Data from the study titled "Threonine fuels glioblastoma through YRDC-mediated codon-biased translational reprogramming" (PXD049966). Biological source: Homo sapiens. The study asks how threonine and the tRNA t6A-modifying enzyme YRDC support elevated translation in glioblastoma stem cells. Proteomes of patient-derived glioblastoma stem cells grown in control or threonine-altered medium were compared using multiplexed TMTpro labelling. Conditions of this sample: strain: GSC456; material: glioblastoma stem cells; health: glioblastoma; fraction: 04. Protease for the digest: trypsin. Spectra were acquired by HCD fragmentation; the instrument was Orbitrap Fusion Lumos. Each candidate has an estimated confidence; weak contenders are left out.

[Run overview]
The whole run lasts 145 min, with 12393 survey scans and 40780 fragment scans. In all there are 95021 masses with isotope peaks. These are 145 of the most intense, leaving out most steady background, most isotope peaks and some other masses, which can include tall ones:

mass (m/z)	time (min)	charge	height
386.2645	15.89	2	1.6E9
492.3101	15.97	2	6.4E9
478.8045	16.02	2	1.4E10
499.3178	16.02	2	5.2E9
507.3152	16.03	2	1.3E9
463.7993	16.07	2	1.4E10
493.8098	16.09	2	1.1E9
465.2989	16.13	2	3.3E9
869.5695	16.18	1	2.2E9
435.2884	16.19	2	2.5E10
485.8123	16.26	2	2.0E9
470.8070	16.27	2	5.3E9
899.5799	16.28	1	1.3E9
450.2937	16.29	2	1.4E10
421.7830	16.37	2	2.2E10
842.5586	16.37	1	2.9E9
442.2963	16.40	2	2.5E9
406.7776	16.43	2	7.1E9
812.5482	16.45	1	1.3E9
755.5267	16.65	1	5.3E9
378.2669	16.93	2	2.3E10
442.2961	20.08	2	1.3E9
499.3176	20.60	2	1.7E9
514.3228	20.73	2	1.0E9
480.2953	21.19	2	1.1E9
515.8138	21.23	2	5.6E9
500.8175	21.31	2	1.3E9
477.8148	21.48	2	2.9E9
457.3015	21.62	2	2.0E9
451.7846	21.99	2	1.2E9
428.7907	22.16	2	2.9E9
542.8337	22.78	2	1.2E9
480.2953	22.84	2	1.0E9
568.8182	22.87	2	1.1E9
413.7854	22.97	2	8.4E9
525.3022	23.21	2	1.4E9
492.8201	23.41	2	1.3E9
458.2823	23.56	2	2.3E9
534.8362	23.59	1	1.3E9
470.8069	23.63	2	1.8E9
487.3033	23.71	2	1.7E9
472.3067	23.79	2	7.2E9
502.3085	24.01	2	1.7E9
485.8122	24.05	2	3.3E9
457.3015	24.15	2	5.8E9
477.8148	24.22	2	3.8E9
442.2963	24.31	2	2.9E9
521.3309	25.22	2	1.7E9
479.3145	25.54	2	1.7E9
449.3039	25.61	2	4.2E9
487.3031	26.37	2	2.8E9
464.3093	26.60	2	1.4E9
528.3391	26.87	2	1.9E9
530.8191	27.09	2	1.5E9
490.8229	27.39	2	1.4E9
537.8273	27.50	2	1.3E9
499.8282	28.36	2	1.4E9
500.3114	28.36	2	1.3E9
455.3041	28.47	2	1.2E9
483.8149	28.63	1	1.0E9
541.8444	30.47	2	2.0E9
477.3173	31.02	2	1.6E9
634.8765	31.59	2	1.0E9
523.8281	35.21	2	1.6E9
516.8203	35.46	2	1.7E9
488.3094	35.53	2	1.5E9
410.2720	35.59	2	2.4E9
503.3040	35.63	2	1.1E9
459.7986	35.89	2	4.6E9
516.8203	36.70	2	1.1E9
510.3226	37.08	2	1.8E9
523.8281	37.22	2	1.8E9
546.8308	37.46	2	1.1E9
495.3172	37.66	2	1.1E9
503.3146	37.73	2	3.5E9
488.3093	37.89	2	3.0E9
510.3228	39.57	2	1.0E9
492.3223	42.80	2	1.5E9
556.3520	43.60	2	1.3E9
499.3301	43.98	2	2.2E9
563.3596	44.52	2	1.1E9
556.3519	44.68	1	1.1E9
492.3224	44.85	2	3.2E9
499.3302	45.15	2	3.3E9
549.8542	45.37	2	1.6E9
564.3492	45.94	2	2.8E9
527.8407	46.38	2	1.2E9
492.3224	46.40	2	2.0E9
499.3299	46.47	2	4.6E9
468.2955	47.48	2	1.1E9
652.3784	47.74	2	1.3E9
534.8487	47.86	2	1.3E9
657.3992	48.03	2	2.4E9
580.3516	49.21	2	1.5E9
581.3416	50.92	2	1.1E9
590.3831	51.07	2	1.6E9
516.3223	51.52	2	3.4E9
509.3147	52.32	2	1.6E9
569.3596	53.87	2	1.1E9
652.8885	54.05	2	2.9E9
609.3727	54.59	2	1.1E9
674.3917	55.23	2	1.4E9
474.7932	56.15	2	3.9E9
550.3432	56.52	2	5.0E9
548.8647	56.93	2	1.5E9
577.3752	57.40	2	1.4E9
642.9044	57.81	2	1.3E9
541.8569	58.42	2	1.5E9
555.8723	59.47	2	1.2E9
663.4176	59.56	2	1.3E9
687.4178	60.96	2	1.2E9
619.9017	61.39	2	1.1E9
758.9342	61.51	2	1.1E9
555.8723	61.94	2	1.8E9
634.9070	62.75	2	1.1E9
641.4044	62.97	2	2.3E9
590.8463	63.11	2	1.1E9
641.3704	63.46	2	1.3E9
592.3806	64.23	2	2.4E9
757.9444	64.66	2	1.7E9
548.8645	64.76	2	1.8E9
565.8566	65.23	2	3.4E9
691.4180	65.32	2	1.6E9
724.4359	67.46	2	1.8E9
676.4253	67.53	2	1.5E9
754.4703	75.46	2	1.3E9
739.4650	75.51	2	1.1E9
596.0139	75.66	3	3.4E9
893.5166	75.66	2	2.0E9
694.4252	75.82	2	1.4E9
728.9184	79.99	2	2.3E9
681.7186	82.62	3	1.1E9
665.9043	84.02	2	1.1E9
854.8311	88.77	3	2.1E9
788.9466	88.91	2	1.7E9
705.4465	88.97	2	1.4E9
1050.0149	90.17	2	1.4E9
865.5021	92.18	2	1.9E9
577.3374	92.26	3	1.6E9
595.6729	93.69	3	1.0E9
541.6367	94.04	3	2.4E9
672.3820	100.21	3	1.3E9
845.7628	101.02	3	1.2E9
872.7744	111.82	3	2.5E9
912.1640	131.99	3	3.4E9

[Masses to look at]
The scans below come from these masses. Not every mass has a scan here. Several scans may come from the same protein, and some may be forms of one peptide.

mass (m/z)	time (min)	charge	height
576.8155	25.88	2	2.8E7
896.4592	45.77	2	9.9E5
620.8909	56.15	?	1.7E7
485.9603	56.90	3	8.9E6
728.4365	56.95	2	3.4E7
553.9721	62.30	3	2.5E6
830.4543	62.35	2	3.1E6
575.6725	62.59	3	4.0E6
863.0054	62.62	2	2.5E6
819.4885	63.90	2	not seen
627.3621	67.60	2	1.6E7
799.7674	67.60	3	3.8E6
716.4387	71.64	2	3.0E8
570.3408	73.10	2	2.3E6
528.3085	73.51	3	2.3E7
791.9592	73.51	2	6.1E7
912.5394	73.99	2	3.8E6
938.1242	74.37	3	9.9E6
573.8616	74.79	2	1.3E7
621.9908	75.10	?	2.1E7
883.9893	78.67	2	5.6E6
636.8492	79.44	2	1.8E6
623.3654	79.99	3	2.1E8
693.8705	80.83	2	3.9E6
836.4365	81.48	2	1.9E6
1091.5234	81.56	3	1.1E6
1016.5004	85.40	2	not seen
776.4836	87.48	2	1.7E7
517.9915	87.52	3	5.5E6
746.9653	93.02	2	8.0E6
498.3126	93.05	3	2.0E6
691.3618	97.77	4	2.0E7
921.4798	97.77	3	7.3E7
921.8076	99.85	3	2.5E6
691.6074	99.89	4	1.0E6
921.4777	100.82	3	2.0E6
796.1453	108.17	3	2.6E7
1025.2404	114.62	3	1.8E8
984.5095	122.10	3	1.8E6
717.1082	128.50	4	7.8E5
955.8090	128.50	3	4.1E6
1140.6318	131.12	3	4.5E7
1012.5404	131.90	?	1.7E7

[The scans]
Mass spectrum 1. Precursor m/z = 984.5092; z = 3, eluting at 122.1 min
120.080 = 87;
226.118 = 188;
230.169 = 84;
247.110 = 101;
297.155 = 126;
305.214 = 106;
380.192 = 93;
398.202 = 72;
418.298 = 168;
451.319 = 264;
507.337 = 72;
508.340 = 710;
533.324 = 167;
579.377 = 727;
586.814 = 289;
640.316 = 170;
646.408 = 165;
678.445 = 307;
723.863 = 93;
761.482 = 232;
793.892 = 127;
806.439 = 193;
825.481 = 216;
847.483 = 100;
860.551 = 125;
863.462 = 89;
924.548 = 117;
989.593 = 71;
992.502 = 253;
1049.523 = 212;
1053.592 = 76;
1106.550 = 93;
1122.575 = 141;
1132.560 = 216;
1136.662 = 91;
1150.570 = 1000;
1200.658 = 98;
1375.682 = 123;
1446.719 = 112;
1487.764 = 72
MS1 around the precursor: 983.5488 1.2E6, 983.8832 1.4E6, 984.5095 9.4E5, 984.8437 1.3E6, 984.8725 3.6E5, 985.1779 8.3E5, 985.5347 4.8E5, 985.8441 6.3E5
Peptide: [TMTpro]-LDIC[Carbamidomethyl]GEGTPQATGFFEVM[Oxidation]VAGK[TMTpro] (0.99)
From: Selenoprotein W (SELENOW, P63302)
Interpreted peaks: 120.080 -> imm F; 226.118 -> internal-PQ; 247.110 -> internal-VM[Oxidation]; 297.155 -> internal-PQA; 305.214 -> cleaved tag; 398.202 -> internal-TPQA; 418.298 -> b1; 451.319 -> y1; 508.340 -> y2; 533.324 -> b2; 579.377 -> y3; 646.408 -> b3; 678.445 -> y4; 761.482 -> y5-CH4SO; 806.439 -> b4; 825.481 -> y5; 860.551 -> y6-CH4SO; 863.462 -> b5; 924.548 -> y6; 989.593 -> y7-CH4SO; 992.502 -> b6; 1049.523 -> b7; 1053.592 -> y7; 1122.575 -> a8; 1132.560 -> b8-H2O; 1136.662 -> y8-CH4SO; 1150.570 -> b8; 1200.658 -> y8; 1375.682 -> b10; 1446.719 -> b11

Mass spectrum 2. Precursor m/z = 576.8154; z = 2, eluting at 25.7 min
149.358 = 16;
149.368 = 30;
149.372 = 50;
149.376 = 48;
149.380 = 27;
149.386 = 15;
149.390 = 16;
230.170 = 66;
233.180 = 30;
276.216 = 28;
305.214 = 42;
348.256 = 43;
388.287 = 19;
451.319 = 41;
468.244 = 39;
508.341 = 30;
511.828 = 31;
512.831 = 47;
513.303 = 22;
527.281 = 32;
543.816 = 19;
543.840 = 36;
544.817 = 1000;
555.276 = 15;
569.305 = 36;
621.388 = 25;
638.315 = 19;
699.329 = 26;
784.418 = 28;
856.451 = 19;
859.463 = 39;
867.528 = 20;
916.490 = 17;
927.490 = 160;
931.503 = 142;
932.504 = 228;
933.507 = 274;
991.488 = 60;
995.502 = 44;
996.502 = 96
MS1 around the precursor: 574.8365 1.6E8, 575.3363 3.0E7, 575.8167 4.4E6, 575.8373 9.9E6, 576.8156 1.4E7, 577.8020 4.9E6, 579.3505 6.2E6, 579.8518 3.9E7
Peptide: unassigned

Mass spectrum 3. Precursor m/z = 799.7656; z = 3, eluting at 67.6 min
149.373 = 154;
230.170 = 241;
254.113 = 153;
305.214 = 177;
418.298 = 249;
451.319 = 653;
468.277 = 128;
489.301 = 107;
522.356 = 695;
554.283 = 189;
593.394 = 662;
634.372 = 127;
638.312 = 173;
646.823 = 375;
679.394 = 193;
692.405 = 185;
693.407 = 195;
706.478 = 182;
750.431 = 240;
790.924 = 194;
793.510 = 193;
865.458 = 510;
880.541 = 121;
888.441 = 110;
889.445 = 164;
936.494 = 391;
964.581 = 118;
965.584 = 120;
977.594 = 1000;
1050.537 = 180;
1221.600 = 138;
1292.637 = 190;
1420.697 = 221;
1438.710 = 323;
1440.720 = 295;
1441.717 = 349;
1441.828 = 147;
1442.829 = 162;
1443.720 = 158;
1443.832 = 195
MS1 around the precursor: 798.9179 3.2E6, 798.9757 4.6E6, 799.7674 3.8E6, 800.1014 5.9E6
Peptide: [TMTpro]-LSSSADANGNAQPSSLAAK[TMTpro] (0.99)
From: Sorbin and SH3 domain-containing protein 1 (SORBS1, Q9BX66)
Interpreted peaks: 305.214 -> cleaved tag; 418.298 -> b1; 451.319 -> y1; 489.301 -> y7++; 522.356 -> y2; 593.394 -> y3; 679.394 -> b4; 706.478 -> y4; 750.431 -> b5; 793.510 -> y5; 865.458 -> b6; 880.541 -> y6; 936.494 -> b7; 977.594 -> y7; 1050.537 -> b8; 1221.600 -> b10; 1292.637 -> b11; 1420.697 -> b12

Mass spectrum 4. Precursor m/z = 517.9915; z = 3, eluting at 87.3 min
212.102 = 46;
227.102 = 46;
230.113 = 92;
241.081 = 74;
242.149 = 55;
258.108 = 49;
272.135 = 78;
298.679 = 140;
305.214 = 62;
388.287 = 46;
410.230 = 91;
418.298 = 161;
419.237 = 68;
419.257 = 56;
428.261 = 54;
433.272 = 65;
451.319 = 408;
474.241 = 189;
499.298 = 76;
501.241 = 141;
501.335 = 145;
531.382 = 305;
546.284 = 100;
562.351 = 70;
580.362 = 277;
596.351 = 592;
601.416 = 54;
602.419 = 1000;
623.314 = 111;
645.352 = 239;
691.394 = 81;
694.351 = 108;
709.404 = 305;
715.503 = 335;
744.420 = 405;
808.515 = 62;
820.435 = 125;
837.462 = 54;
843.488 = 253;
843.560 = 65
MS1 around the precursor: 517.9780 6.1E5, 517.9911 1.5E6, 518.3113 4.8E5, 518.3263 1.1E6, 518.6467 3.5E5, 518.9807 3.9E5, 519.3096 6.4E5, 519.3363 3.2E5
Peptide: [TMTpro]-LLALQEEK[TMTpro] (0.99)
From: G protein pathway suppressor 2 (GPS2, Q13227)
Interpreted peaks: 230.113 -> internal-QE-CO; 242.149 -> internal-LQ; 258.108 -> internal-QE; 305.214 -> cleaved tag; 410.230 -> y4-H2O++; 418.298 -> b1; 419.237 -> y4++; 451.319 -> y1; 531.382 -> b2; 562.351 -> y2-H2O; 580.362 -> y2; 602.419 -> b3; 691.394 -> y3-H2O; 709.404 -> y3; 715.503 -> b4; 820.435 -> y4-NH3; 837.462 -> y4; 843.560 -> b5

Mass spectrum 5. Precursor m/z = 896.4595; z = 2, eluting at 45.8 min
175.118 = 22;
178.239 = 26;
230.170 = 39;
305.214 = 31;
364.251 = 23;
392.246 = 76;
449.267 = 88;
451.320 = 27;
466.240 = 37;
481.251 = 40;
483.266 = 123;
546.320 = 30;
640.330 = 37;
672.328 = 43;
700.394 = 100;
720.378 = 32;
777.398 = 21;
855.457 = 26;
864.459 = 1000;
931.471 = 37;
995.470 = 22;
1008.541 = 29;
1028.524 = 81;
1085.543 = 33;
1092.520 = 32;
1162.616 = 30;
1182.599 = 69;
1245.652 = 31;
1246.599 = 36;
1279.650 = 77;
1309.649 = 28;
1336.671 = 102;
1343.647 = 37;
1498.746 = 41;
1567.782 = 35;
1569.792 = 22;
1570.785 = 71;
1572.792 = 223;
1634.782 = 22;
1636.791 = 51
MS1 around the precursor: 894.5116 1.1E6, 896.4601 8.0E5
Peptide: [TMTpro]-SGPPGPPGGPGM[Oxidation]PPGGR (0.99)
From: Far upstream element-binding protein 2 (KHSRP, Q92945)
Interpreted peaks: 175.118 -> y1; 305.214 -> cleaved tag; 364.251 -> a1; 392.246 -> b1; 449.267 -> b2; 466.240 -> y5-NH3; 483.266 -> y5; 546.320 -> b3; 640.330 -> y15-CH4SO++; 672.328 -> y15++; 700.394 -> b5; 720.378 -> y8-CH4SO; 777.398 -> y9-CH4SO; 864.459 -> prec-CH4SO++; 931.471 -> y11-CH4SO; 995.470 -> y11; 1008.541 -> b9; 1028.524 -> y12-CH4SO; 1085.543 -> y13-CH4SO; 1092.520 -> y12; 1162.616 -> b11; 1182.599 -> y14-CH4SO; 1245.652 -> b12-CH4SO; 1246.599 -> y14; 1279.650 -> y15-CH4SO; 1309.649 -> b12; 1336.671 -> y16-CH4SO; 1343.647 -> y15

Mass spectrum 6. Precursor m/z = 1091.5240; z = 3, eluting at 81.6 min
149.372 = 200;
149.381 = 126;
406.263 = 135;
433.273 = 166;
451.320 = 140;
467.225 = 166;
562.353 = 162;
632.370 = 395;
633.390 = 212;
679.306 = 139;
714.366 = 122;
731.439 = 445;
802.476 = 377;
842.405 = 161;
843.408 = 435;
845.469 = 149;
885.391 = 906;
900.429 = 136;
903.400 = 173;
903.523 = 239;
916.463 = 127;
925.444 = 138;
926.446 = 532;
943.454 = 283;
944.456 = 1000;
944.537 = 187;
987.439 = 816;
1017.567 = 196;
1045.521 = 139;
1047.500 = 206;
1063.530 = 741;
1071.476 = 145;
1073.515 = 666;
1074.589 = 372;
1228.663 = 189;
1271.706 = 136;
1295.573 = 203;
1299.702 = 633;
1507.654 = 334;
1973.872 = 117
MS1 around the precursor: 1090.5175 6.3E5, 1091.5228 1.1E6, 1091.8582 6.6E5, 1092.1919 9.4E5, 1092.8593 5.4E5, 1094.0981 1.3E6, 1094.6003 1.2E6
Peptide: [TMTpro]-QAQVATGGGPGAPPGSQPDYSAAW[Oxidation]AEYYR (0.35) or other (0.65)
From: Far upstream element-binding protein 2 (KHSRP, Q92945), if the peptide is right
Interpreted peaks: 433.273 -> b1; 467.225 -> internal-PPGSQ; 632.370 -> b3; 731.439 -> b4; 802.476 -> b5; 885.391 -> y6-H2O; 903.400 -> y6; 903.523 -> b6; 987.439 -> y17++; 1017.567 -> b8; 1074.589 -> b9; 1228.663 -> b11; 1271.706 -> a12; 1295.573 -> y10; 1299.702 -> b12; 1507.654 -> y12; 1973.872 -> y17

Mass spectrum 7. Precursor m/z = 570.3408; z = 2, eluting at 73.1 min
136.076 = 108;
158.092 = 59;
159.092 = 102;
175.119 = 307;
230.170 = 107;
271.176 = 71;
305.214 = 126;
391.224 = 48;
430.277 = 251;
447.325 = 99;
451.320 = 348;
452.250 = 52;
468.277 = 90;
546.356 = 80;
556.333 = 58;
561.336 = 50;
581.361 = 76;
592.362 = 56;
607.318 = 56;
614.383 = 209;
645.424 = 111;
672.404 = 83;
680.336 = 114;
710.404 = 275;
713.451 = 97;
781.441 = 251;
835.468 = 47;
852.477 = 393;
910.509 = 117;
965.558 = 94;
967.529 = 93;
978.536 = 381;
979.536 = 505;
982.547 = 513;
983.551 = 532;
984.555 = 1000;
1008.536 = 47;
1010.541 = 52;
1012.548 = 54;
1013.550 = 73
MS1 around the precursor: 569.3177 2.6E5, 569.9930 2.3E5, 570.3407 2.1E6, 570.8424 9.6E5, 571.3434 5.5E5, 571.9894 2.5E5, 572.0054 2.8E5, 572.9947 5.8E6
Peptide: [TMTpro]-YLEAAIR (0.70) or [TMTpro]-YIEAAIR (0.20)
Leucine and isoleucine cannot be told apart here.
From: ATP-dependent RNA helicase DHX15 (DHX15, O43143) (or a close relative)
Interpreted peaks (best match): 136.076 -> imm Y; 158.092 -> y1-NH3; 175.119 -> y1; 271.176 -> y2-NH3; 305.214 -> cleaved tag; 430.277 -> y4; 468.277 -> b1; 561.336 -> prec-H2O++; 581.361 -> b2; 672.404 -> y6; 710.404 -> b3; 781.441 -> b4; 852.477 -> b5; 965.558 -> b6

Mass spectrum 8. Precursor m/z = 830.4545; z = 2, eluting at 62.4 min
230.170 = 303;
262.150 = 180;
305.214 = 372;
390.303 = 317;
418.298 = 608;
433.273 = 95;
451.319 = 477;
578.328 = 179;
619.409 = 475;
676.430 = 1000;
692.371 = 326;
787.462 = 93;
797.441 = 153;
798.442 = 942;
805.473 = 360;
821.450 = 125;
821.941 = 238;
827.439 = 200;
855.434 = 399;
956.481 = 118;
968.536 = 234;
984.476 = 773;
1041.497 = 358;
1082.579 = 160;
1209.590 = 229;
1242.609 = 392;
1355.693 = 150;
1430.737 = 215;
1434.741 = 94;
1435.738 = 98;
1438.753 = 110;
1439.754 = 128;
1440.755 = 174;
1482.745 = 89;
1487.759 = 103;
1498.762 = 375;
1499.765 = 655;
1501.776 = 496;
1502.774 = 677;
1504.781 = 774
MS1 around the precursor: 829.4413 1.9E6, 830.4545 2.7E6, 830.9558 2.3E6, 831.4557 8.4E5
Peptide: [TMTpro]-IC[Carbamidomethyl]NYEGPAK[TMTpro] (0.99)
From: Nuclear factor NF-kappa-B p100 subunit (NFKB2, Q00653)
Interpreted peaks: 305.214 -> cleaved tag; 390.303 -> a1; 418.298 -> b1; 451.319 -> y1; 578.328 -> b2; 619.409 -> y3; 676.430 -> y4; 692.371 -> b3; 787.462 -> y5-H2O; 805.473 -> y5; 821.450 -> prec-H2O++; 821.941 -> prec-NH3++; 827.439 -> a4; 855.434 -> b4; 956.481 -> a5; 968.536 -> y6; 984.476 -> b5; 1041.497 -> b6; 1082.579 -> y7; 1209.590 -> b8; 1242.609 -> y8

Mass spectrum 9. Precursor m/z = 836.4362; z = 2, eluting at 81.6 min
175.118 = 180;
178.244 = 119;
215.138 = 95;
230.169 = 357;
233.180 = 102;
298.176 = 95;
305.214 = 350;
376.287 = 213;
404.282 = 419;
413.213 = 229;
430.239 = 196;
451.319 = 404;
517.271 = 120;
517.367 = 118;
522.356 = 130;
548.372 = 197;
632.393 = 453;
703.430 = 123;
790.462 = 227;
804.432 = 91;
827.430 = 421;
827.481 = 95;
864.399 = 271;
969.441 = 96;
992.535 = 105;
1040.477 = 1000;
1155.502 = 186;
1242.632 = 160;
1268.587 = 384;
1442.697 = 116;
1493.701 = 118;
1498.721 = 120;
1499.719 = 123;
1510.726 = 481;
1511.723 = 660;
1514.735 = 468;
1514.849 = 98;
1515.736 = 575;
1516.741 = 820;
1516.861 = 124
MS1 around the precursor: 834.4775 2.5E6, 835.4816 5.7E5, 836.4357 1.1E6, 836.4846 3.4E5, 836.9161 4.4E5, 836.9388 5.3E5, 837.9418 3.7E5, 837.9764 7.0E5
Peptide: [TMTpro]-VLDASW[Oxidation]YSPGTR (0.90)
From: Thiosulfate sulfurtransferase (TST, Q16762)
Interpreted peaks: 175.118 -> y1; 305.214 -> cleaved tag; 376.287 -> a1; 404.282 -> b1; 413.213 -> y4-NH3; 430.239 -> y4; 517.271 -> y5; 517.367 -> b2; 632.393 -> b3; 703.430 -> b4; 790.462 -> b5; 827.430 -> prec-H2O++; 864.399 -> y7-H2O; 969.441 -> y8; 992.535 -> b6; 1040.477 -> y9; 1155.502 -> y10; 1242.632 -> b8; 1268.587 -> y11

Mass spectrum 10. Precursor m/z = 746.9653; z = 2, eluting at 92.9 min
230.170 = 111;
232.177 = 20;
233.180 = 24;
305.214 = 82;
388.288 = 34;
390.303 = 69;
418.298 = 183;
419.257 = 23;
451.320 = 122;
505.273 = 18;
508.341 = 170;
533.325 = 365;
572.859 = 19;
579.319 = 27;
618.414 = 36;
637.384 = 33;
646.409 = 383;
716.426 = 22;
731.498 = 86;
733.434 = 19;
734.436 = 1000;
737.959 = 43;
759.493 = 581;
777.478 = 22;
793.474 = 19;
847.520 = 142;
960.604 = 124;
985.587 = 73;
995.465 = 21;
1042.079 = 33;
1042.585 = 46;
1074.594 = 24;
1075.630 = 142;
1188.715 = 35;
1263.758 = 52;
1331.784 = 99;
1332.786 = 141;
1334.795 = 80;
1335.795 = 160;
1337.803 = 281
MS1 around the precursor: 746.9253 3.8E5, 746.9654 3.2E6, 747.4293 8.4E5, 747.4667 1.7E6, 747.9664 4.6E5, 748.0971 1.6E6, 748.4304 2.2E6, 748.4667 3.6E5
Peptide: [TMTpro]-IDLLPEGK[TMTpro] (0.99)
From: Selenocysteine-specific elongation factor (EEFSEC, P57772)
Interpreted peaks: 305.214 -> cleaved tag; 390.303 -> a1; 418.298 -> b1; 451.320 -> y1; 508.341 -> y2; 533.325 -> b2; 618.414 -> a3; 637.384 -> y3; 646.409 -> b3; 716.426 -> y4-H2O; 731.498 -> a4; 734.436 -> y4; 737.959 -> prec-H2O++; 759.493 -> b4; 847.520 -> y5; 960.604 -> y6; 985.587 -> b6; 1075.630 -> y7

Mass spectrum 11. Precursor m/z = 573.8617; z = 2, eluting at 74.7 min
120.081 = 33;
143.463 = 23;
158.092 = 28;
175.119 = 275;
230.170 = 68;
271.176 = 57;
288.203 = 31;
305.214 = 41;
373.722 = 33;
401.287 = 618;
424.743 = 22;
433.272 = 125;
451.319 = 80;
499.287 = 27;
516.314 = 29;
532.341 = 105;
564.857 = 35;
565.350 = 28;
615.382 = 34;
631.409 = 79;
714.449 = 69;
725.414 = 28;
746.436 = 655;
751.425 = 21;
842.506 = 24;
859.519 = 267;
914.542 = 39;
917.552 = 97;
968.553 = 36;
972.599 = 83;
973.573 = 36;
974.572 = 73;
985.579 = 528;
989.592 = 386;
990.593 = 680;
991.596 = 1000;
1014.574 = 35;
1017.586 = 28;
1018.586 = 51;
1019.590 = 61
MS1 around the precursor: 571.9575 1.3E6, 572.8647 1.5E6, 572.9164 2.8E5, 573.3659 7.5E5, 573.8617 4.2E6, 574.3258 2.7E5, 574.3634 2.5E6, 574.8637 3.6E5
Peptide: [TMTpro]-QVVDLIR (0.50) or [TMTpro]-QVVDLLR (0.50)
Leucine and isoleucine cannot be told apart here.
From: Proline and serine-rich protein 1 (PROSER1, Q86XN7) (or a close relative)
Interpreted peaks (best match): 158.092 -> y1-NH3; 175.119 -> y1; 271.176 -> y2-NH3; 288.203 -> y2; 305.214 -> cleaved tag; 401.287 -> y3; 433.272 -> b1; 499.287 -> y4-NH3; 516.314 -> y4; 532.341 -> b2; 564.857 -> prec-H2O++; 565.350 -> prec-NH3++; 615.382 -> y5; 631.409 -> b3; 714.449 -> y6; 746.436 -> b4; 859.519 -> b5; 972.599 -> b6

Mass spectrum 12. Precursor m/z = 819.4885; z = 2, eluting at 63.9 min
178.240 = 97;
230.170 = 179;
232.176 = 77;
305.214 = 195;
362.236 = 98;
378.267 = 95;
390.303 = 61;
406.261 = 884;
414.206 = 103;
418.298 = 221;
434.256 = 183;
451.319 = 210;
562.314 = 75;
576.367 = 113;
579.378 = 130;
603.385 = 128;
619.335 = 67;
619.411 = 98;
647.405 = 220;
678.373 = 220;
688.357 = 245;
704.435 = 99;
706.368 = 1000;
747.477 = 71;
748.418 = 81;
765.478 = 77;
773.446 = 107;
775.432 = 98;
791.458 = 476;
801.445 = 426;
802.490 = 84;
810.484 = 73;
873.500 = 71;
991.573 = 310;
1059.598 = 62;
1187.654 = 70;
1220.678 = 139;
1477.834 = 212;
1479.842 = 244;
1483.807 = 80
Peptide: [TMTpro]-LTGAPESVQK[TMTpro] (0.99)
From: Far upstream element-binding protein 2 (KHSRP, Q92945)
Interpreted peaks: 305.214 -> cleaved tag; 390.303 -> a1; 418.298 -> b1; 451.319 -> y1; 576.367 -> b3; 579.378 -> y2; 619.411 -> a4; 647.405 -> b4; 765.478 -> y4; 810.484 -> prec-H2O++; 873.500 -> b6; 991.573 -> y6; 1059.598 -> b8; 1187.654 -> b9; 1220.678 -> y9

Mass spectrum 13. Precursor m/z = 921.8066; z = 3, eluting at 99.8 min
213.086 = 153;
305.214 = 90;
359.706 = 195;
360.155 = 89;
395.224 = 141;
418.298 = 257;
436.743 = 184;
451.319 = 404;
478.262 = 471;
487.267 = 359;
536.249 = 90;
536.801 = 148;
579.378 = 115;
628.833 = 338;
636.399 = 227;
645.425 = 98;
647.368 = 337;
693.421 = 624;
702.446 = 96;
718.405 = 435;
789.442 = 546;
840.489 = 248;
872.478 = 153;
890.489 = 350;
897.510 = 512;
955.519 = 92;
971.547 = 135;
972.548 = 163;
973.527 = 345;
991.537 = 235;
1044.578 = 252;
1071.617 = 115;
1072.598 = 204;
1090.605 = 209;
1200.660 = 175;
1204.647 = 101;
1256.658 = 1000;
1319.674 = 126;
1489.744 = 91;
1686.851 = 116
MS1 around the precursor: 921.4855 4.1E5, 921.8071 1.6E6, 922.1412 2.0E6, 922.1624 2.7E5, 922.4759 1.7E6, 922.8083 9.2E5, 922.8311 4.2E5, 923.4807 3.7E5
Peptide: [TMTpro]-IGGDAATTVNN[Deamidated]STPDFGFGGQK[TMTpro] (0.95)
From: Far upstream element-binding protein 2 (KHSRP, Q92945)
Interpreted peaks: 213.086 -> internal-PD; 305.214 -> cleaved tag; 360.155 -> internal-PDF; 418.298 -> b1; 451.319 -> y1; 579.378 -> y2; 628.833 -> y9++; 636.399 -> y3; 647.368 -> b4; 693.421 -> y4; 718.405 -> b5; 789.442 -> b6; 840.489 -> y5; 872.478 -> b7-H2O; 890.489 -> b7; 897.510 -> y6; 973.527 -> b8-H2O; 991.537 -> b8; 1044.578 -> y7; 1072.598 -> b9-H2O; 1090.605 -> b9; 1204.647 -> b10; 1256.658 -> y9; 1319.674 -> b11; 1489.744 -> b13-H2O

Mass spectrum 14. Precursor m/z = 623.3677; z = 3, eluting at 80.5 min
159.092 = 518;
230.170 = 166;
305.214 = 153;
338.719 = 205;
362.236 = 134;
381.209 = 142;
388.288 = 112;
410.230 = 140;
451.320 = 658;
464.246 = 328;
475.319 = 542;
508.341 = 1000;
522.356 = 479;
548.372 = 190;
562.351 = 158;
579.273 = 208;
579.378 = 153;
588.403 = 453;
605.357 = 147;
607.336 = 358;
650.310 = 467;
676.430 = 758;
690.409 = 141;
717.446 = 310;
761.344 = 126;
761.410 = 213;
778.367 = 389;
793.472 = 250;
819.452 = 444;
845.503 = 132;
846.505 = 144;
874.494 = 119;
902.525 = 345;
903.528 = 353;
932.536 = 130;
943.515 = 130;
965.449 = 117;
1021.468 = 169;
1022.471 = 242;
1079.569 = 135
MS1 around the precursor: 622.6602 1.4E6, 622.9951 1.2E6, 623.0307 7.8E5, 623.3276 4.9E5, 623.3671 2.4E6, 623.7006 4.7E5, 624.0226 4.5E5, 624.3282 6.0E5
Peptide: [TMTpro]-GTVQEIM[Oxidation]IPAGK[TMTpro] (0.99)
From: Far upstream element-binding protein 2 (KHSRP, Q92945)
Interpreted peaks: 305.214 -> cleaved tag; 338.719 -> y4++; 362.236 -> b1; 451.320 -> y1; 508.341 -> y2; 562.351 -> b3; 579.378 -> y3; 676.430 -> y4; 690.409 -> b4; 819.452 -> b5; 932.536 -> b6; 1079.569 -> b7

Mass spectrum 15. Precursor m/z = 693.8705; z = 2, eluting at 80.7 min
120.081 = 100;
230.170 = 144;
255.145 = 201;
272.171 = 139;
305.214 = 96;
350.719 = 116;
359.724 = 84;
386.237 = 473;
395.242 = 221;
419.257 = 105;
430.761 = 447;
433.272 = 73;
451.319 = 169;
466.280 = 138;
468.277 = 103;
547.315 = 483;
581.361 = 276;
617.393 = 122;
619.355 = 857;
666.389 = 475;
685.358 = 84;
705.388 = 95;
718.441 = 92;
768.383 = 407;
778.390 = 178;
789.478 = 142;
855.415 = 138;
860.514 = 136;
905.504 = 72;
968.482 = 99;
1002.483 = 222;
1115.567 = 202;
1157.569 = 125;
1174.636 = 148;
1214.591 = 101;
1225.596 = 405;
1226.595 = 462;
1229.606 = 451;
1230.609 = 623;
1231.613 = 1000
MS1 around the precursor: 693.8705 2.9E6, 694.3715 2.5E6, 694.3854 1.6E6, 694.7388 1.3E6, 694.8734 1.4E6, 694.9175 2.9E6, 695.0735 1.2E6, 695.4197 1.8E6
Peptide: [TMTpro]-NYADSFLPR (0.99)
From: Selenocysteine-specific elongation factor (EEFSEC, P57772)
Interpreted peaks: 120.081 -> imm F; 255.145 -> y2-NH3; 272.171 -> y2; 305.214 -> cleaved tag; 419.257 -> b1; 619.355 -> y5; 685.358 -> prec-NH3++; 768.383 -> b4; 855.415 -> b5; 968.482 -> y8; 1002.483 -> b6; 1115.567 -> b7

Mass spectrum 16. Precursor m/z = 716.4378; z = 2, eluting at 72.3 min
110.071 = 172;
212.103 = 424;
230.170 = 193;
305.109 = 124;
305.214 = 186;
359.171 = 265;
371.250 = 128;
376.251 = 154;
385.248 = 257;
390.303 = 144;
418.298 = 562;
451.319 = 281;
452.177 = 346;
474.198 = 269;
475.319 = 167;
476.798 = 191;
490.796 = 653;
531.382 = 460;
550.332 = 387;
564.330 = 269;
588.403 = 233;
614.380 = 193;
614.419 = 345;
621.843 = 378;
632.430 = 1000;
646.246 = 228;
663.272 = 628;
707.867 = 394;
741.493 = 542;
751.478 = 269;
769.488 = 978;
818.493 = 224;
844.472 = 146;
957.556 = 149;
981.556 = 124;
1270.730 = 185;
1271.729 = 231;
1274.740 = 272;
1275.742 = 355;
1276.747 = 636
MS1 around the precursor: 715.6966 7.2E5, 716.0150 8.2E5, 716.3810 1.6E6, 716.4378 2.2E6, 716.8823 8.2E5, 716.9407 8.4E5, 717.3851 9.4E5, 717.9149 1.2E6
Peptide: [TMTpro]-AVLTEYK[TMTpro] (0.90)
From: Proline and serine-rich protein 1 (PROSER1, Q86XN7)
Interpreted peaks: 305.214 -> cleaved tag; 376.251 -> b1; 451.319 -> y1; 475.319 -> b2; 588.403 -> b3; 614.380 -> y2; 818.493 -> b5; 844.472 -> y4; 957.556 -> y5; 981.556 -> b6

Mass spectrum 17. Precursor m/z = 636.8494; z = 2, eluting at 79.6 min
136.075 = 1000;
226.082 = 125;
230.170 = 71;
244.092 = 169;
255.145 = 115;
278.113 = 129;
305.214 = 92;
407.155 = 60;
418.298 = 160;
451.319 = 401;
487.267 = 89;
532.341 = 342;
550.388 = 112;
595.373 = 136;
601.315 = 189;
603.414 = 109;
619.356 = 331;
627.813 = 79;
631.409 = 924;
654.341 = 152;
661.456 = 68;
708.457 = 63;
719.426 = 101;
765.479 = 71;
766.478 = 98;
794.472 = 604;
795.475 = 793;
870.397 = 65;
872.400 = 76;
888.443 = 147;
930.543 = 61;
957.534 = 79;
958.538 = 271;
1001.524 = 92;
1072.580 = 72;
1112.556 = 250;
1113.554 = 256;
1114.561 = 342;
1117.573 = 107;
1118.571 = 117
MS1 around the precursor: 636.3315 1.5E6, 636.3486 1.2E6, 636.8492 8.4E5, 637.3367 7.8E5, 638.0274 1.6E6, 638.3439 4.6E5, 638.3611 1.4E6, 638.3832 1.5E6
Compared with scan 15, this peptide measures about 114.04 Da lighter. Recurring here: that scan's y5. Moved by the same mass: that scan's b4 to 654.341 (b3 here), b6 to 888.443 (b5 here), b7 to 1001.524 (b6 here).
Peptide: [TMTpro]-YADSFLPR (0.55) or other (0.45)
From: Selenocysteine-specific elongation factor (EEFSEC, P57772), if the peptide is right
Interpreted peaks: 136.075 -> imm Y; 255.145 -> y2-NH3; 305.214 -> cleaved tag; 619.356 -> y5; 654.341 -> b3; 888.443 -> b5; 1001.524 -> b6

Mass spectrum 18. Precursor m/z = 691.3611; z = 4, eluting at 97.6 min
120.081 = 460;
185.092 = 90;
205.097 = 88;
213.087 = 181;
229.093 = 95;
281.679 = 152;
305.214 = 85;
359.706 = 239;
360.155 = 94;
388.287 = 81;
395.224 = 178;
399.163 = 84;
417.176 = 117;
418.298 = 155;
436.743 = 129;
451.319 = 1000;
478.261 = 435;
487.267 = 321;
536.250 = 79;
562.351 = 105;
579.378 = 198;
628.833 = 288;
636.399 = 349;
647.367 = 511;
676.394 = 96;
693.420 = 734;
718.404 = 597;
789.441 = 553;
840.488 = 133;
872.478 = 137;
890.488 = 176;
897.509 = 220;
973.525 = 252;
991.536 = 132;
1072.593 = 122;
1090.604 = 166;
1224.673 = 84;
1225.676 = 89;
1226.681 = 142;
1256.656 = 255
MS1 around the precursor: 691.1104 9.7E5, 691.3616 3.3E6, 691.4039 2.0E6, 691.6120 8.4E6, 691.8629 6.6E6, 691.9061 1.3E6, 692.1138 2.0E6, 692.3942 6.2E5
Compared with scan 13, this peptide measures about 0.98 Da lighter. The peaks in common include that scan's y1, y2, y3, y4, y5, y6, y9 and y9++.
Peptide: [TMTpro]-IGGDAATTVNNSTPDFGFGGQK[TMTpro] (0.99)
From: Far upstream element-binding protein 2 (KHSRP, Q92945)
Interpreted peaks: 120.081 -> imm F; 185.092 -> internal-PD-CO; 205.097 -> internal-FG; 213.087 -> internal-PD; 229.093 -> internal-NN; 281.679 -> y2-NH3++; 305.214 -> cleaved tag; 360.155 -> internal-PDF; 417.176 -> internal-PDFG; 418.298 -> b1; 451.319 -> y1; 562.351 -> y2-NH3; 579.378 -> y2; 628.833 -> y9++; 636.399 -> y3; 647.367 -> b4; 676.394 -> y4-NH3; 693.420 -> y4; 718.404 -> b5; 789.441 -> b6; 840.488 -> y5; 872.478 -> b7-H2O; 890.488 -> b7; 897.509 -> y6; 973.525 -> b8-H2O; 991.536 -> b8; 1072.593 -> b9-H2O; 1090.604 -> b9; 1256.656 -> y9

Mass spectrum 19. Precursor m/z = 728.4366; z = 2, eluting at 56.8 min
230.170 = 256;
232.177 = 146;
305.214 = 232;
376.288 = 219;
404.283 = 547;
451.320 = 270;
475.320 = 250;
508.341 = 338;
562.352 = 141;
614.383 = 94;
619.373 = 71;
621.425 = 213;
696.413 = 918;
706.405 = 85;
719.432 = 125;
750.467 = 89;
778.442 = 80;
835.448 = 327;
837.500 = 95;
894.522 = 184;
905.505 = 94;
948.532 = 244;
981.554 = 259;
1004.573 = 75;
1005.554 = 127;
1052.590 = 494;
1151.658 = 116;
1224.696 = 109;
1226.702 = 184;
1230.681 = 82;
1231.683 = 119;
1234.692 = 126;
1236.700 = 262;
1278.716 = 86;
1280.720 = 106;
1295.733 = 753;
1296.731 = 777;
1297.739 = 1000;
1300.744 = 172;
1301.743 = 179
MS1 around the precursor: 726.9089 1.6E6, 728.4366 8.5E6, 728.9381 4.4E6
Peptide: [TMTpro]-VASGSELGK[TMTpro] (0.99)
From: Adenylate kinase 2, mitochondrial (AK2, P54819)
Interpreted peaks: 305.214 -> cleaved tag; 376.288 -> a1; 404.283 -> b1; 451.320 -> y1; 475.320 -> b2; 508.341 -> y2; 562.352 -> b3; 619.373 -> b4; 621.425 -> y3; 706.405 -> b5; 719.432 -> prec-H2O++; 750.467 -> y4; 835.448 -> b6; 837.500 -> y5; 894.522 -> y6; 948.532 -> b7; 981.554 -> y7; 1005.554 -> b8; 1052.590 -> y8

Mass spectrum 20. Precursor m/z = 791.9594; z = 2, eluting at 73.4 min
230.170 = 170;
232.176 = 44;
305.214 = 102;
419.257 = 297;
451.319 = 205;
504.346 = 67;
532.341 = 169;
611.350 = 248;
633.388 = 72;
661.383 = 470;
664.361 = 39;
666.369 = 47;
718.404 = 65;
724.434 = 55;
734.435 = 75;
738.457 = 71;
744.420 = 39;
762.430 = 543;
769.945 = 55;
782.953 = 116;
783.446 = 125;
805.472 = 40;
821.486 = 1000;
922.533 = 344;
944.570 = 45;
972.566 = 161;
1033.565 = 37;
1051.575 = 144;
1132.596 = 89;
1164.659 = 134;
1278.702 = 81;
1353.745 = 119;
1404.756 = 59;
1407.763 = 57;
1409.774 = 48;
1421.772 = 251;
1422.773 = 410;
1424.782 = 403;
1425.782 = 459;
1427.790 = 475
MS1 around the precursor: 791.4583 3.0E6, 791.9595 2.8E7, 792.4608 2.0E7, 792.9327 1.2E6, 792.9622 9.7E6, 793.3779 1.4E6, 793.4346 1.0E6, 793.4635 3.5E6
Peptide: [TMTpro]-NLETPLC[Carbamidomethyl]K[TMTpro] (0.99)
From: Adenylate kinase 2, mitochondrial (AK2, P54819)
Interpreted peaks: 305.214 -> cleaved tag; 419.257 -> b1; 451.319 -> y1; 504.346 -> a2; 532.341 -> b2; 611.350 -> y2; 633.388 -> a3; 661.383 -> b3; 724.434 -> y3; 734.435 -> a4; 744.420 -> b4-H2O; 762.430 -> b4; 782.953 -> prec-H2O++; 783.446 -> prec-NH3++; 821.486 -> y4; 922.533 -> y5; 944.570 -> a6; 972.566 -> b6; 1033.565 -> y6-H2O; 1051.575 -> y6; 1132.596 -> b7; 1164.659 -> y7

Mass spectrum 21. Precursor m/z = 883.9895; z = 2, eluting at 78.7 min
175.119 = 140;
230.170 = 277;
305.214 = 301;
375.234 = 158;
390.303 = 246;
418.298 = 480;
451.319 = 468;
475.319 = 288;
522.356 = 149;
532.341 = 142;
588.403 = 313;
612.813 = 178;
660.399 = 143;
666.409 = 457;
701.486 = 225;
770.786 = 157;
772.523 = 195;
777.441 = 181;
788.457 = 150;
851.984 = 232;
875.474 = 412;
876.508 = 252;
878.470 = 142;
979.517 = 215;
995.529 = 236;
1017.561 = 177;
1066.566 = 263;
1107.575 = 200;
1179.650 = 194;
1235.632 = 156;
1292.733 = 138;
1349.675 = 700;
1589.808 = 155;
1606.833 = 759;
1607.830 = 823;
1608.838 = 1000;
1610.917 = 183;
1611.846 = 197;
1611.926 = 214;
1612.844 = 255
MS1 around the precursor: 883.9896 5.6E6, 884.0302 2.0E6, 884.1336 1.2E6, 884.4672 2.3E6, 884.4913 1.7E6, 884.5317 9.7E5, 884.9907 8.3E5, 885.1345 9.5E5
Peptide: [TMTpro]-INQQTGAFVEISR (0.99)
From: Far upstream element-binding protein 2 (KHSRP, Q92945)
Interpreted peaks: 175.119 -> y1; 305.214 -> cleaved tag; 375.234 -> y3; 390.303 -> a1; 418.298 -> b1; 532.341 -> b2; 660.399 -> b3; 788.457 -> b4; 875.474 -> prec-NH3++; 878.470 -> y8; 979.517 -> y9; 1017.561 -> b7; 1107.575 -> y10; 1235.632 -> y11; 1349.675 -> y12

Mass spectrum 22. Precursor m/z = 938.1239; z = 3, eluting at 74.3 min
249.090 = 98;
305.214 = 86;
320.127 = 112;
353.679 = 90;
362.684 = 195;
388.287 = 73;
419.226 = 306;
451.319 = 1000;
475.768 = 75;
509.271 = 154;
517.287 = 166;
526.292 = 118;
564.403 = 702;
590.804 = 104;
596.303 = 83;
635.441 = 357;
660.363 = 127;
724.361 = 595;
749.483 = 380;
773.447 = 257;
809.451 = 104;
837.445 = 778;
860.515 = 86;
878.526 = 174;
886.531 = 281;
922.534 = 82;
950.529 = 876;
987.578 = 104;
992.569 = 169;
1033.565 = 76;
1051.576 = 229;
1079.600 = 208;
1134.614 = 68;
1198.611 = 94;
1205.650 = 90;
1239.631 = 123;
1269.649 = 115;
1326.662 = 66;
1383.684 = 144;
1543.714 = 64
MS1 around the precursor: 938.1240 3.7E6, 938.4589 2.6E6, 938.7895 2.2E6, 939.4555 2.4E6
Peptide: [TMTpro]-GM[Oxidation]SQLITM[Oxidation]AC[Carbamidomethyl]GSC[Carbamidomethyl]SNENALK[TMTpro] (0.99)
From: 4-aminobutyrate aminotransferase, mitochondrial (ABAT, P80404)
Interpreted peaks: 249.090 -> internal-TM[Oxidation]; 305.214 -> cleaved tag; 320.127 -> internal-TM[Oxidation]A; 451.319 -> y1; 509.271 -> b2; 564.403 -> y2; 596.303 -> b3; 635.441 -> y3; 660.363 -> b4-CH4SO; 724.361 -> b4; 749.483 -> y4; 773.447 -> b5-CH4SO; 809.451 -> a5; 837.445 -> b5; 860.515 -> y5-H2O; 878.526 -> y5; 886.531 -> b6-CH4SO; 922.534 -> a6; 950.529 -> b6; 987.578 -> b7-CH4SO; 992.569 -> y6; 1033.565 -> b7-H2O; 1051.576 -> b7; 1079.600 -> y7; 1134.614 -> b8-CH4SO; 1198.611 -> b8; 1205.650 -> b9-CH4SO; 1239.631 -> y8; 1269.649 -> b9; 1326.662 -> y9; 1383.684 -> y10; 1543.714 -> y11

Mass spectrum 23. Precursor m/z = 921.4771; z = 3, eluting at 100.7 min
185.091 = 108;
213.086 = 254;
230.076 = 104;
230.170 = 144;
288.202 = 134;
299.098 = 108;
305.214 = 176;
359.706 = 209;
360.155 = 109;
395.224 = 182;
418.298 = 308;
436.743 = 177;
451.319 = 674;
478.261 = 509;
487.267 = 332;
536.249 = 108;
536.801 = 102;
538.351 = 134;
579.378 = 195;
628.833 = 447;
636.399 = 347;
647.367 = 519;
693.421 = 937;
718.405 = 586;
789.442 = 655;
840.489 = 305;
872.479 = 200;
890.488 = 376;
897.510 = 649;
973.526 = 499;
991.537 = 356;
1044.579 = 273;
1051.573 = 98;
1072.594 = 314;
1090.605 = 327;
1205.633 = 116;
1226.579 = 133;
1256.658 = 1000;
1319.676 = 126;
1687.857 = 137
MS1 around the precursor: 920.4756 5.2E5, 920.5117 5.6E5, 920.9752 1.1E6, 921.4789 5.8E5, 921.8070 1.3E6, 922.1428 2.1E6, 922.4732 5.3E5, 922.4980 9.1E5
Same neutral mass as scan 18, at another charge, but 3 min later. Recurring here: scan 18's y1, y2, y3, y4, y5, y6, y9 and y9++.
Peptide: [TMTpro]-IGGDAATTVNNSTPDFGFGGQK[TMTpro] (0.99)
From: Far upstream element-binding protein 2 (KHSRP, Q92945)
Interpreted peaks: 185.091 -> internal-PD-CO; 213.086 -> internal-PD; 230.076 -> internal-GGD; 305.214 -> cleaved tag; 360.155 -> internal-PDF; 418.298 -> b1; 451.319 -> y1; 579.378 -> y2; 628.833 -> y9++; 636.399 -> y3; 647.367 -> b4; 693.421 -> y4; 718.405 -> b5; 789.442 -> b6; 840.489 -> y5; 872.479 -> b7-H2O; 890.488 -> b7; 897.510 -> y6; 973.526 -> b8-H2O; 991.537 -> b8; 1044.579 -> y7; 1072.594 -> b9-H2O; 1090.605 -> b9; 1256.658 -> y9

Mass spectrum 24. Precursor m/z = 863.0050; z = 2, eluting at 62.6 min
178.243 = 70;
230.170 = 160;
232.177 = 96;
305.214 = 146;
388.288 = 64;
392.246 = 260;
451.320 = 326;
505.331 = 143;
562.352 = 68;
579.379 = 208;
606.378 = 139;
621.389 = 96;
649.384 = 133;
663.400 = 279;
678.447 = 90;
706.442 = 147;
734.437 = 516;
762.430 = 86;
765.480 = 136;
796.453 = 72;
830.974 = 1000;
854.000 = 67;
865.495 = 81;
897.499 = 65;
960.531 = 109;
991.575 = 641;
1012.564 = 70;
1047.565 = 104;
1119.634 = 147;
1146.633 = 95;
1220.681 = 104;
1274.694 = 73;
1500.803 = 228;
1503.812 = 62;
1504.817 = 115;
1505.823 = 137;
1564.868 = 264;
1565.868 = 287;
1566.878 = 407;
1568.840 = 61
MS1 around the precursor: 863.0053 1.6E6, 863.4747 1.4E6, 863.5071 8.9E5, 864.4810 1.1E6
Relative to scan 12, the neutral mass is about 87.03 Da heavier. Recurring here: scan 12's y1, y2, y4, y6 and y9. Shifted by that mass: that scan's b1 to 505.331 (b2 here), b3 to 663.400 (b4 here), b4 to 734.437 (b5 here), b6 to 960.531 (b7 here), b8 to 1146.633 (b9 here).
Peptide: [TMTpro]-SLTGAPESVQK[TMTpro] (0.99)
From: Far upstream element-binding protein 2 (KHSRP, Q92945)
Interpreted peaks: 305.214 -> cleaved tag; 392.246 -> b1; 451.320 -> y1; 505.331 -> b2; 562.352 -> y2-NH3; 579.379 -> y2; 606.378 -> b3; 663.400 -> b4; 678.447 -> y3; 706.442 -> a5; 734.437 -> b5; 765.480 -> y4; 854.000 -> prec-H2O++; 960.531 -> b7; 991.575 -> y6; 1047.565 -> b8; 1119.634 -> y8; 1146.633 -> b9; 1220.681 -> y9; 1274.694 -> b10

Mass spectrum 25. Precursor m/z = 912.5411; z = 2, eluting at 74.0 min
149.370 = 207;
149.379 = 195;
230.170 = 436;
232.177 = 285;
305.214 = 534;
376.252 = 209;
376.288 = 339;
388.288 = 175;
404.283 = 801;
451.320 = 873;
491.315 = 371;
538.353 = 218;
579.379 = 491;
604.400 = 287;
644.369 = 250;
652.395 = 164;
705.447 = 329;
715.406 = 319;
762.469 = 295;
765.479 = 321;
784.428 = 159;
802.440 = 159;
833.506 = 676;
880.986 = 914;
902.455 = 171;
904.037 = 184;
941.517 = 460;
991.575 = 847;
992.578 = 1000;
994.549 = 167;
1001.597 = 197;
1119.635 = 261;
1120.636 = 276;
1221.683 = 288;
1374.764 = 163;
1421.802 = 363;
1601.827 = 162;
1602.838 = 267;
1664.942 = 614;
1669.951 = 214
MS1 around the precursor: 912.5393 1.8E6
Compared with scan 24, the neutral mass is about 99.07 Da heavier. The peaks in common include that scan's y1, y2, y4, y6 and y8. Moved by the same mass: that scan's b1 to 491.315 (b2 here), b2 to 604.400 (b3 here), b3 to 705.447 (b4 here), b4 to 762.469 (b5 here), b5 to 833.506 (b6 here).
Peptide: [TMTpro]-VSLTGAPESVQK[TMTpro] (0.99)
From: Far upstream element-binding protein 2 (KHSRP, Q92945)
Interpreted peaks: 305.214 -> cleaved tag; 376.288 -> a1; 404.283 -> b1; 451.320 -> y1; 491.315 -> b2; 579.379 -> y2; 604.400 -> b3; 705.447 -> b4; 762.469 -> b5; 765.479 -> y4; 833.506 -> b6; 991.575 -> y6; 992.578 -> y6 isotope; 1119.635 -> y8; 1120.636 -> y8 isotope

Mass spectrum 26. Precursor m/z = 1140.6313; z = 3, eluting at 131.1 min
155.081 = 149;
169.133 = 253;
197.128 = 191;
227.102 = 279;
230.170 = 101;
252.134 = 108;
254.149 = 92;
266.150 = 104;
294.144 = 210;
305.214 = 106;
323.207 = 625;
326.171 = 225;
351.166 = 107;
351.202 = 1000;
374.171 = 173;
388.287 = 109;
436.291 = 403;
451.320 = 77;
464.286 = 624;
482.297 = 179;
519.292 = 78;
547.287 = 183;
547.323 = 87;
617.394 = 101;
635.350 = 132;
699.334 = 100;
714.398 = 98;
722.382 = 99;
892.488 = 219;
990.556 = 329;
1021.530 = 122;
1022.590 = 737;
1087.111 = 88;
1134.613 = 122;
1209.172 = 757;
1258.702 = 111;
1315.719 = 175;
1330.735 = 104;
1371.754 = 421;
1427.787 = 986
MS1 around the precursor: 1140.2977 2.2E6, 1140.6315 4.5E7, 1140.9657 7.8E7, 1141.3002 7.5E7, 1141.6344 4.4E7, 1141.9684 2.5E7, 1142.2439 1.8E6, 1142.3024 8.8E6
Peptide: [Acetyl]-ATPGPVIPEVPFEPSK[TMTpro]PPVIEGLSPTVYR (0.90)
From: HIG1 domain family member 2A, mitochondrial (HIGD2A, Q9BW72)
Interpreted peaks: 155.081 -> internal-PG; 169.133 -> internal-PV-CO; 197.128 -> internal-PV; 227.102 -> internal-PE; 252.134 -> internal-PGP; 254.149 -> internal-GPV; 294.144 -> b3-H2O; 305.214 -> cleaved tag; 326.171 -> internal-PEV; 351.166 -> b4-H2O; 351.202 -> internal-PGPV; 374.171 -> internal-PFE; 464.286 -> internal-PGPVI; 547.287 -> b6-H2O; 617.394 -> internal-PSK[TMTpro]; 635.350 -> y5; 699.334 -> internal-PEVPFE; 714.398 -> y13++; 722.382 -> y6; 892.488 -> y8; 990.556 -> internal-PFEPSK[TMTpro]; 1021.530 -> y9; 1022.590 -> y16++; 1087.111 -> y17++; 1134.613 -> y10; 1209.172 -> y19++; 1258.702 -> y20++; 1330.735 -> y12; 1371.754 -> y22++; 1427.787 -> y13

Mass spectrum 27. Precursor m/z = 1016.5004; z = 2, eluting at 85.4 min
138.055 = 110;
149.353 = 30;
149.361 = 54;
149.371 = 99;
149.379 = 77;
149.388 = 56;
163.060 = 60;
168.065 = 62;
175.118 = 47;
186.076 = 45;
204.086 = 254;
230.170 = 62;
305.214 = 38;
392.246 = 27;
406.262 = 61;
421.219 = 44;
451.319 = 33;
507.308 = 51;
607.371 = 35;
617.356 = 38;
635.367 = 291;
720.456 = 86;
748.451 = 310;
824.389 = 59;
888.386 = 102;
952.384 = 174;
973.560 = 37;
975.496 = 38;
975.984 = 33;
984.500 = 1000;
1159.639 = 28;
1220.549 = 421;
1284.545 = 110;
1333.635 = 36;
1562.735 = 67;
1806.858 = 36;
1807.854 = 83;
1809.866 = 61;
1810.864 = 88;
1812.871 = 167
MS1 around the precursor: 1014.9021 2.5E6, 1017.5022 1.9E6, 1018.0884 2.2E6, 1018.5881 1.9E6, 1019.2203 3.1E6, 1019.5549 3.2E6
Peptide: [TMTpro]-TTQIPQWC[Carbamidomethyl]VEYM[Oxidation]R (0.99)
From: ATP-dependent RNA helicase DHX15 (DHX15, O43143)
Interpreted peaks: 175.118 -> y1; 305.214 -> cleaved tag; 406.262 -> b1; 421.219 -> y3-CH4SO; 507.308 -> b2; 607.371 -> a3; 617.356 -> b3-H2O; 635.367 -> b3; 720.456 -> a4; 748.451 -> b4; 973.560 -> b6; 984.500 -> prec-CH4SO++; 1159.639 -> b7; 1220.549 -> y9-CH4SO; 1284.545 -> y9; 1333.635 -> y10-CH4SO; 1562.735 -> y12-CH4SO

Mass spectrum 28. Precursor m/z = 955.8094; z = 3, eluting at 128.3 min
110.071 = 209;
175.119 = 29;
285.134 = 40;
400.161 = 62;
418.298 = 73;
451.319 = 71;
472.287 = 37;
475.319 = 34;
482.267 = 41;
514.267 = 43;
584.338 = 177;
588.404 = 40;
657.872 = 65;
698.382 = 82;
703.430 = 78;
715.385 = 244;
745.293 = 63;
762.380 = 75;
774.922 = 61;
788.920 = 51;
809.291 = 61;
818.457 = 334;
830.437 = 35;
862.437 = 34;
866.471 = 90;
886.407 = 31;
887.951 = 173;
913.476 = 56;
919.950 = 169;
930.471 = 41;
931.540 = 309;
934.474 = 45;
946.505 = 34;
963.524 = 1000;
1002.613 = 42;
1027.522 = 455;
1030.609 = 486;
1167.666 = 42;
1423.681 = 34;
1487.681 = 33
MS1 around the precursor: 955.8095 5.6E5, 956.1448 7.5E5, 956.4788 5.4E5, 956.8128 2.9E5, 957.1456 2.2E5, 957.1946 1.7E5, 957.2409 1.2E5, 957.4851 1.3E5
Peptide: [TMTpro]-LGIDDLVHFDFM[Oxidation]DPPAPETLM[Oxidation]R (0.99)
From: ATP-dependent RNA helicase DHX15 (DHX15, O43143)
Interpreted peaks: 110.071 -> imm H; 175.119 -> y1; 285.134 -> internal-HF; 400.161 -> internal-HFD; 418.298 -> b1; 472.287 -> y4-CH4SO; 475.319 -> b2; 482.267 -> y9-CH4SO++; 514.267 -> y9++; 584.338 -> b8++; 588.404 -> b3; 657.872 -> b9++; 698.382 -> y6-CH4SO; 703.430 -> b4; 715.385 -> b10++; 762.380 -> y6; 788.920 -> b11++; 818.457 -> b5; 862.437 -> b12++; 866.471 -> y8-CH4SO; 919.950 -> b13++; 930.471 -> y8; 931.540 -> b6; 934.474 -> prec-CH4SO+++; 963.524 -> y9-CH4SO; 1002.613 -> a7; 1027.522 -> y9; 1030.609 -> b7; 1167.666 -> b8; 1487.681 -> y13-CH4SO

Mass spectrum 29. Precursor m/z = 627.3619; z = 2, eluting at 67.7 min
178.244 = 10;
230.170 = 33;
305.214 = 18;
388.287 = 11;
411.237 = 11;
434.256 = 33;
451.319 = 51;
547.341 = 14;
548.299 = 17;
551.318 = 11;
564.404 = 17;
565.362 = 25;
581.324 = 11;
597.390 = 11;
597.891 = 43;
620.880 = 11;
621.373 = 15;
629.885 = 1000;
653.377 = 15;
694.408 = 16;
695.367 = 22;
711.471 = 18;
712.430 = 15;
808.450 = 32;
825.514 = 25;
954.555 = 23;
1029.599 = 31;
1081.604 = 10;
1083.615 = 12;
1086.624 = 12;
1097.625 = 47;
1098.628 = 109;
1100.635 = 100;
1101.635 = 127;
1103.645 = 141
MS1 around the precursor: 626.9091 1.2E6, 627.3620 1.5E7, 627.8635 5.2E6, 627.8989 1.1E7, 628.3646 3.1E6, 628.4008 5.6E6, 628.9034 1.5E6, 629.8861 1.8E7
Peptide: none found

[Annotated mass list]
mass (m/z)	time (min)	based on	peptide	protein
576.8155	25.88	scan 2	unknown	-
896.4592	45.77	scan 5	[TMTpro]-SGPPGPPGGPGM[Oxidation]PPGGR	KHSRP
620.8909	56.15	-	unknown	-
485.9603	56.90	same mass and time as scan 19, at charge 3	[TMTpro]-VASGSELGK[TMTpro]	AK2
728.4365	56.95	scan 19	[TMTpro]-VASGSELGK[TMTpro]	AK2
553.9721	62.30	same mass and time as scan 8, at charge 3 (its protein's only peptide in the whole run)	[TMTpro]-IC[Carbamidomethyl]NYEGPAK[TMTpro]	NFKB2 (rests on one peptide)
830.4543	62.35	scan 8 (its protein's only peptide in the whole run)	[TMTpro]-IC[Carbamidomethyl]NYEGPAK[TMTpro]	NFKB2 (rests on one peptide)
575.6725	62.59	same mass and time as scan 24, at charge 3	[TMTpro]-SLTGAPESVQK[TMTpro]	KHSRP
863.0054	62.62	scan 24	[TMTpro]-SLTGAPESVQK[TMTpro]	KHSRP
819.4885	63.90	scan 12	[TMTpro]-LTGAPESVQK[TMTpro]	KHSRP
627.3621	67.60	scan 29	unknown	-
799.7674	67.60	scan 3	[TMTpro]-LSSSADANGNAQPSSLAAK[TMTpro]	SORBS1
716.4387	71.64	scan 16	[TMTpro]-AVLTEYK[TMTpro]	PROSER1
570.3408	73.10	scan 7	[TMTpro]-YLEAAIR (I or L uncertain)	DHX15 (or a close relative)
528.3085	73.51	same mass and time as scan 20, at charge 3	[TMTpro]-NLETPLC[Carbamidomethyl]K[TMTpro]	AK2
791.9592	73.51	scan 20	[TMTpro]-NLETPLC[Carbamidomethyl]K[TMTpro]	AK2
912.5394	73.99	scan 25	[TMTpro]-VSLTGAPESVQK[TMTpro]	KHSRP
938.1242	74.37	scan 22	[TMTpro]-GM[Oxidation]SQLITM[Oxidation]AC[Carbamidomethyl]GSC[Carbamidomethyl]SNENALK[TMTpro]	ABAT
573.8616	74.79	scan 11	[TMTpro]-QVVDLIR (I or L uncertain)	PROSER1 (or a close relative)
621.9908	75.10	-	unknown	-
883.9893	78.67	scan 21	[TMTpro]-INQQTGAFVEISR	KHSRP
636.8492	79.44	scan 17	[TMTpro]-YADSFLPR (uncertain)	EEFSEC, if the peptide is right
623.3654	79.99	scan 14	[TMTpro]-GTVQEIM[Oxidation]IPAGK[TMTpro]	KHSRP
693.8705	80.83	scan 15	[TMTpro]-NYADSFLPR	EEFSEC
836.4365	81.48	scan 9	[TMTpro]-VLDASW[Oxidation]YSPGTR	TST
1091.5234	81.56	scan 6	[TMTpro]-QAQVATGGGPGAPPGSQPDYSAAW[Oxidation]AEYYR (only a guess)	KHSRP, if the peptide is right
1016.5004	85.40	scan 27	[TMTpro]-TTQIPQWC[Carbamidomethyl]VEYM[Oxidation]R	DHX15
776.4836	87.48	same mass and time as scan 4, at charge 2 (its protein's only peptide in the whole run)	[TMTpro]-LLALQEEK[TMTpro]	GPS2 (rests on one peptide)
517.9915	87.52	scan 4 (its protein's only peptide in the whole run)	[TMTpro]-LLALQEEK[TMTpro]	GPS2 (rests on one peptide)
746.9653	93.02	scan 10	[TMTpro]-IDLLPEGK[TMTpro]	EEFSEC
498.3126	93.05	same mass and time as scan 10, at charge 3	[TMTpro]-IDLLPEGK[TMTpro]	EEFSEC
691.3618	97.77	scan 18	[TMTpro]-IGGDAATTVNNSTPDFGFGGQK[TMTpro]	KHSRP
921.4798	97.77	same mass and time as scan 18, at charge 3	[TMTpro]-IGGDAATTVNNSTPDFGFGGQK[TMTpro]	KHSRP
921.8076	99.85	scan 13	[TMTpro]-IGGDAATTVNN[Deamidated]STPDFGFGGQK[TMTpro]	KHSRP
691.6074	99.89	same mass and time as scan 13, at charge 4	[TMTpro]-IGGDAATTVNN[Deamidated]STPDFGFGGQK[TMTpro]	KHSRP
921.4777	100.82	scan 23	[TMTpro]-IGGDAATTVNNSTPDFGFGGQK[TMTpro]	KHSRP
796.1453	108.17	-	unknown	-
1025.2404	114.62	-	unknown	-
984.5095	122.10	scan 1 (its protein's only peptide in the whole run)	[TMTpro]-LDIC[Carbamidomethyl]GEGTPQATGFFEVM[Oxidation]VAGK[TMTpro]	SELENOW (rests on one peptide)
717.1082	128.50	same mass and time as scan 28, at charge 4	[TMTpro]-LGIDDLVHFDFM[Oxidation]DPPAPETLM[Oxidation]R	DHX15
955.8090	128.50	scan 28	[TMTpro]-LGIDDLVHFDFM[Oxidation]DPPAPETLM[Oxidation]R	DHX15
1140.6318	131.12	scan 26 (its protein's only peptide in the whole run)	[Acetyl]-ATPGPVIPEVPFEPSK[TMTpro]PPVIEGLSPTVYR	HIGD2A (rests on one peptide)
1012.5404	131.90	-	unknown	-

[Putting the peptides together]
- Scans 5, 12, 13, 14, 18, 21, 23, 24 and 25: 7 peptides of Far upstream element-binding protein 2 (KHSRP, Q92945). These scans cover residues 88-109, 192-203, 233-244, 395-411 and 450-462 of its 711 residues. Scan 6 may belong here too.
- Scans 7, 27 and 28: 3 peptides of ATP-dependent RNA helicase DHX15 (DHX15, O43143). These scans cover residues 167-179, 331-337 and 517-538 of its 795 residues. 1 of the peptides could also come from a close relative.
- Scans 10 and 15: 2 peptides of Selenocysteine-specific elongation factor (EEFSEC, P57772). These scans cover residues 148-155 and 458-466 of its 596 residues. Scan 17 may belong here too.
- Scans 11 and 16: 2 peptides of Proline and serine-rich protein 1 (PROSER1, Q86XN7). These scans cover residues 16-22 and 37-43 of its 944 residues. 1 of the peptides could also come from a close relative.
- Scans 19 and 20: 2 peptides of Adenylate kinase 2, mitochondrial (AK2, P54819). These scans cover residues 54-62 and 86-93 of its 239 residues.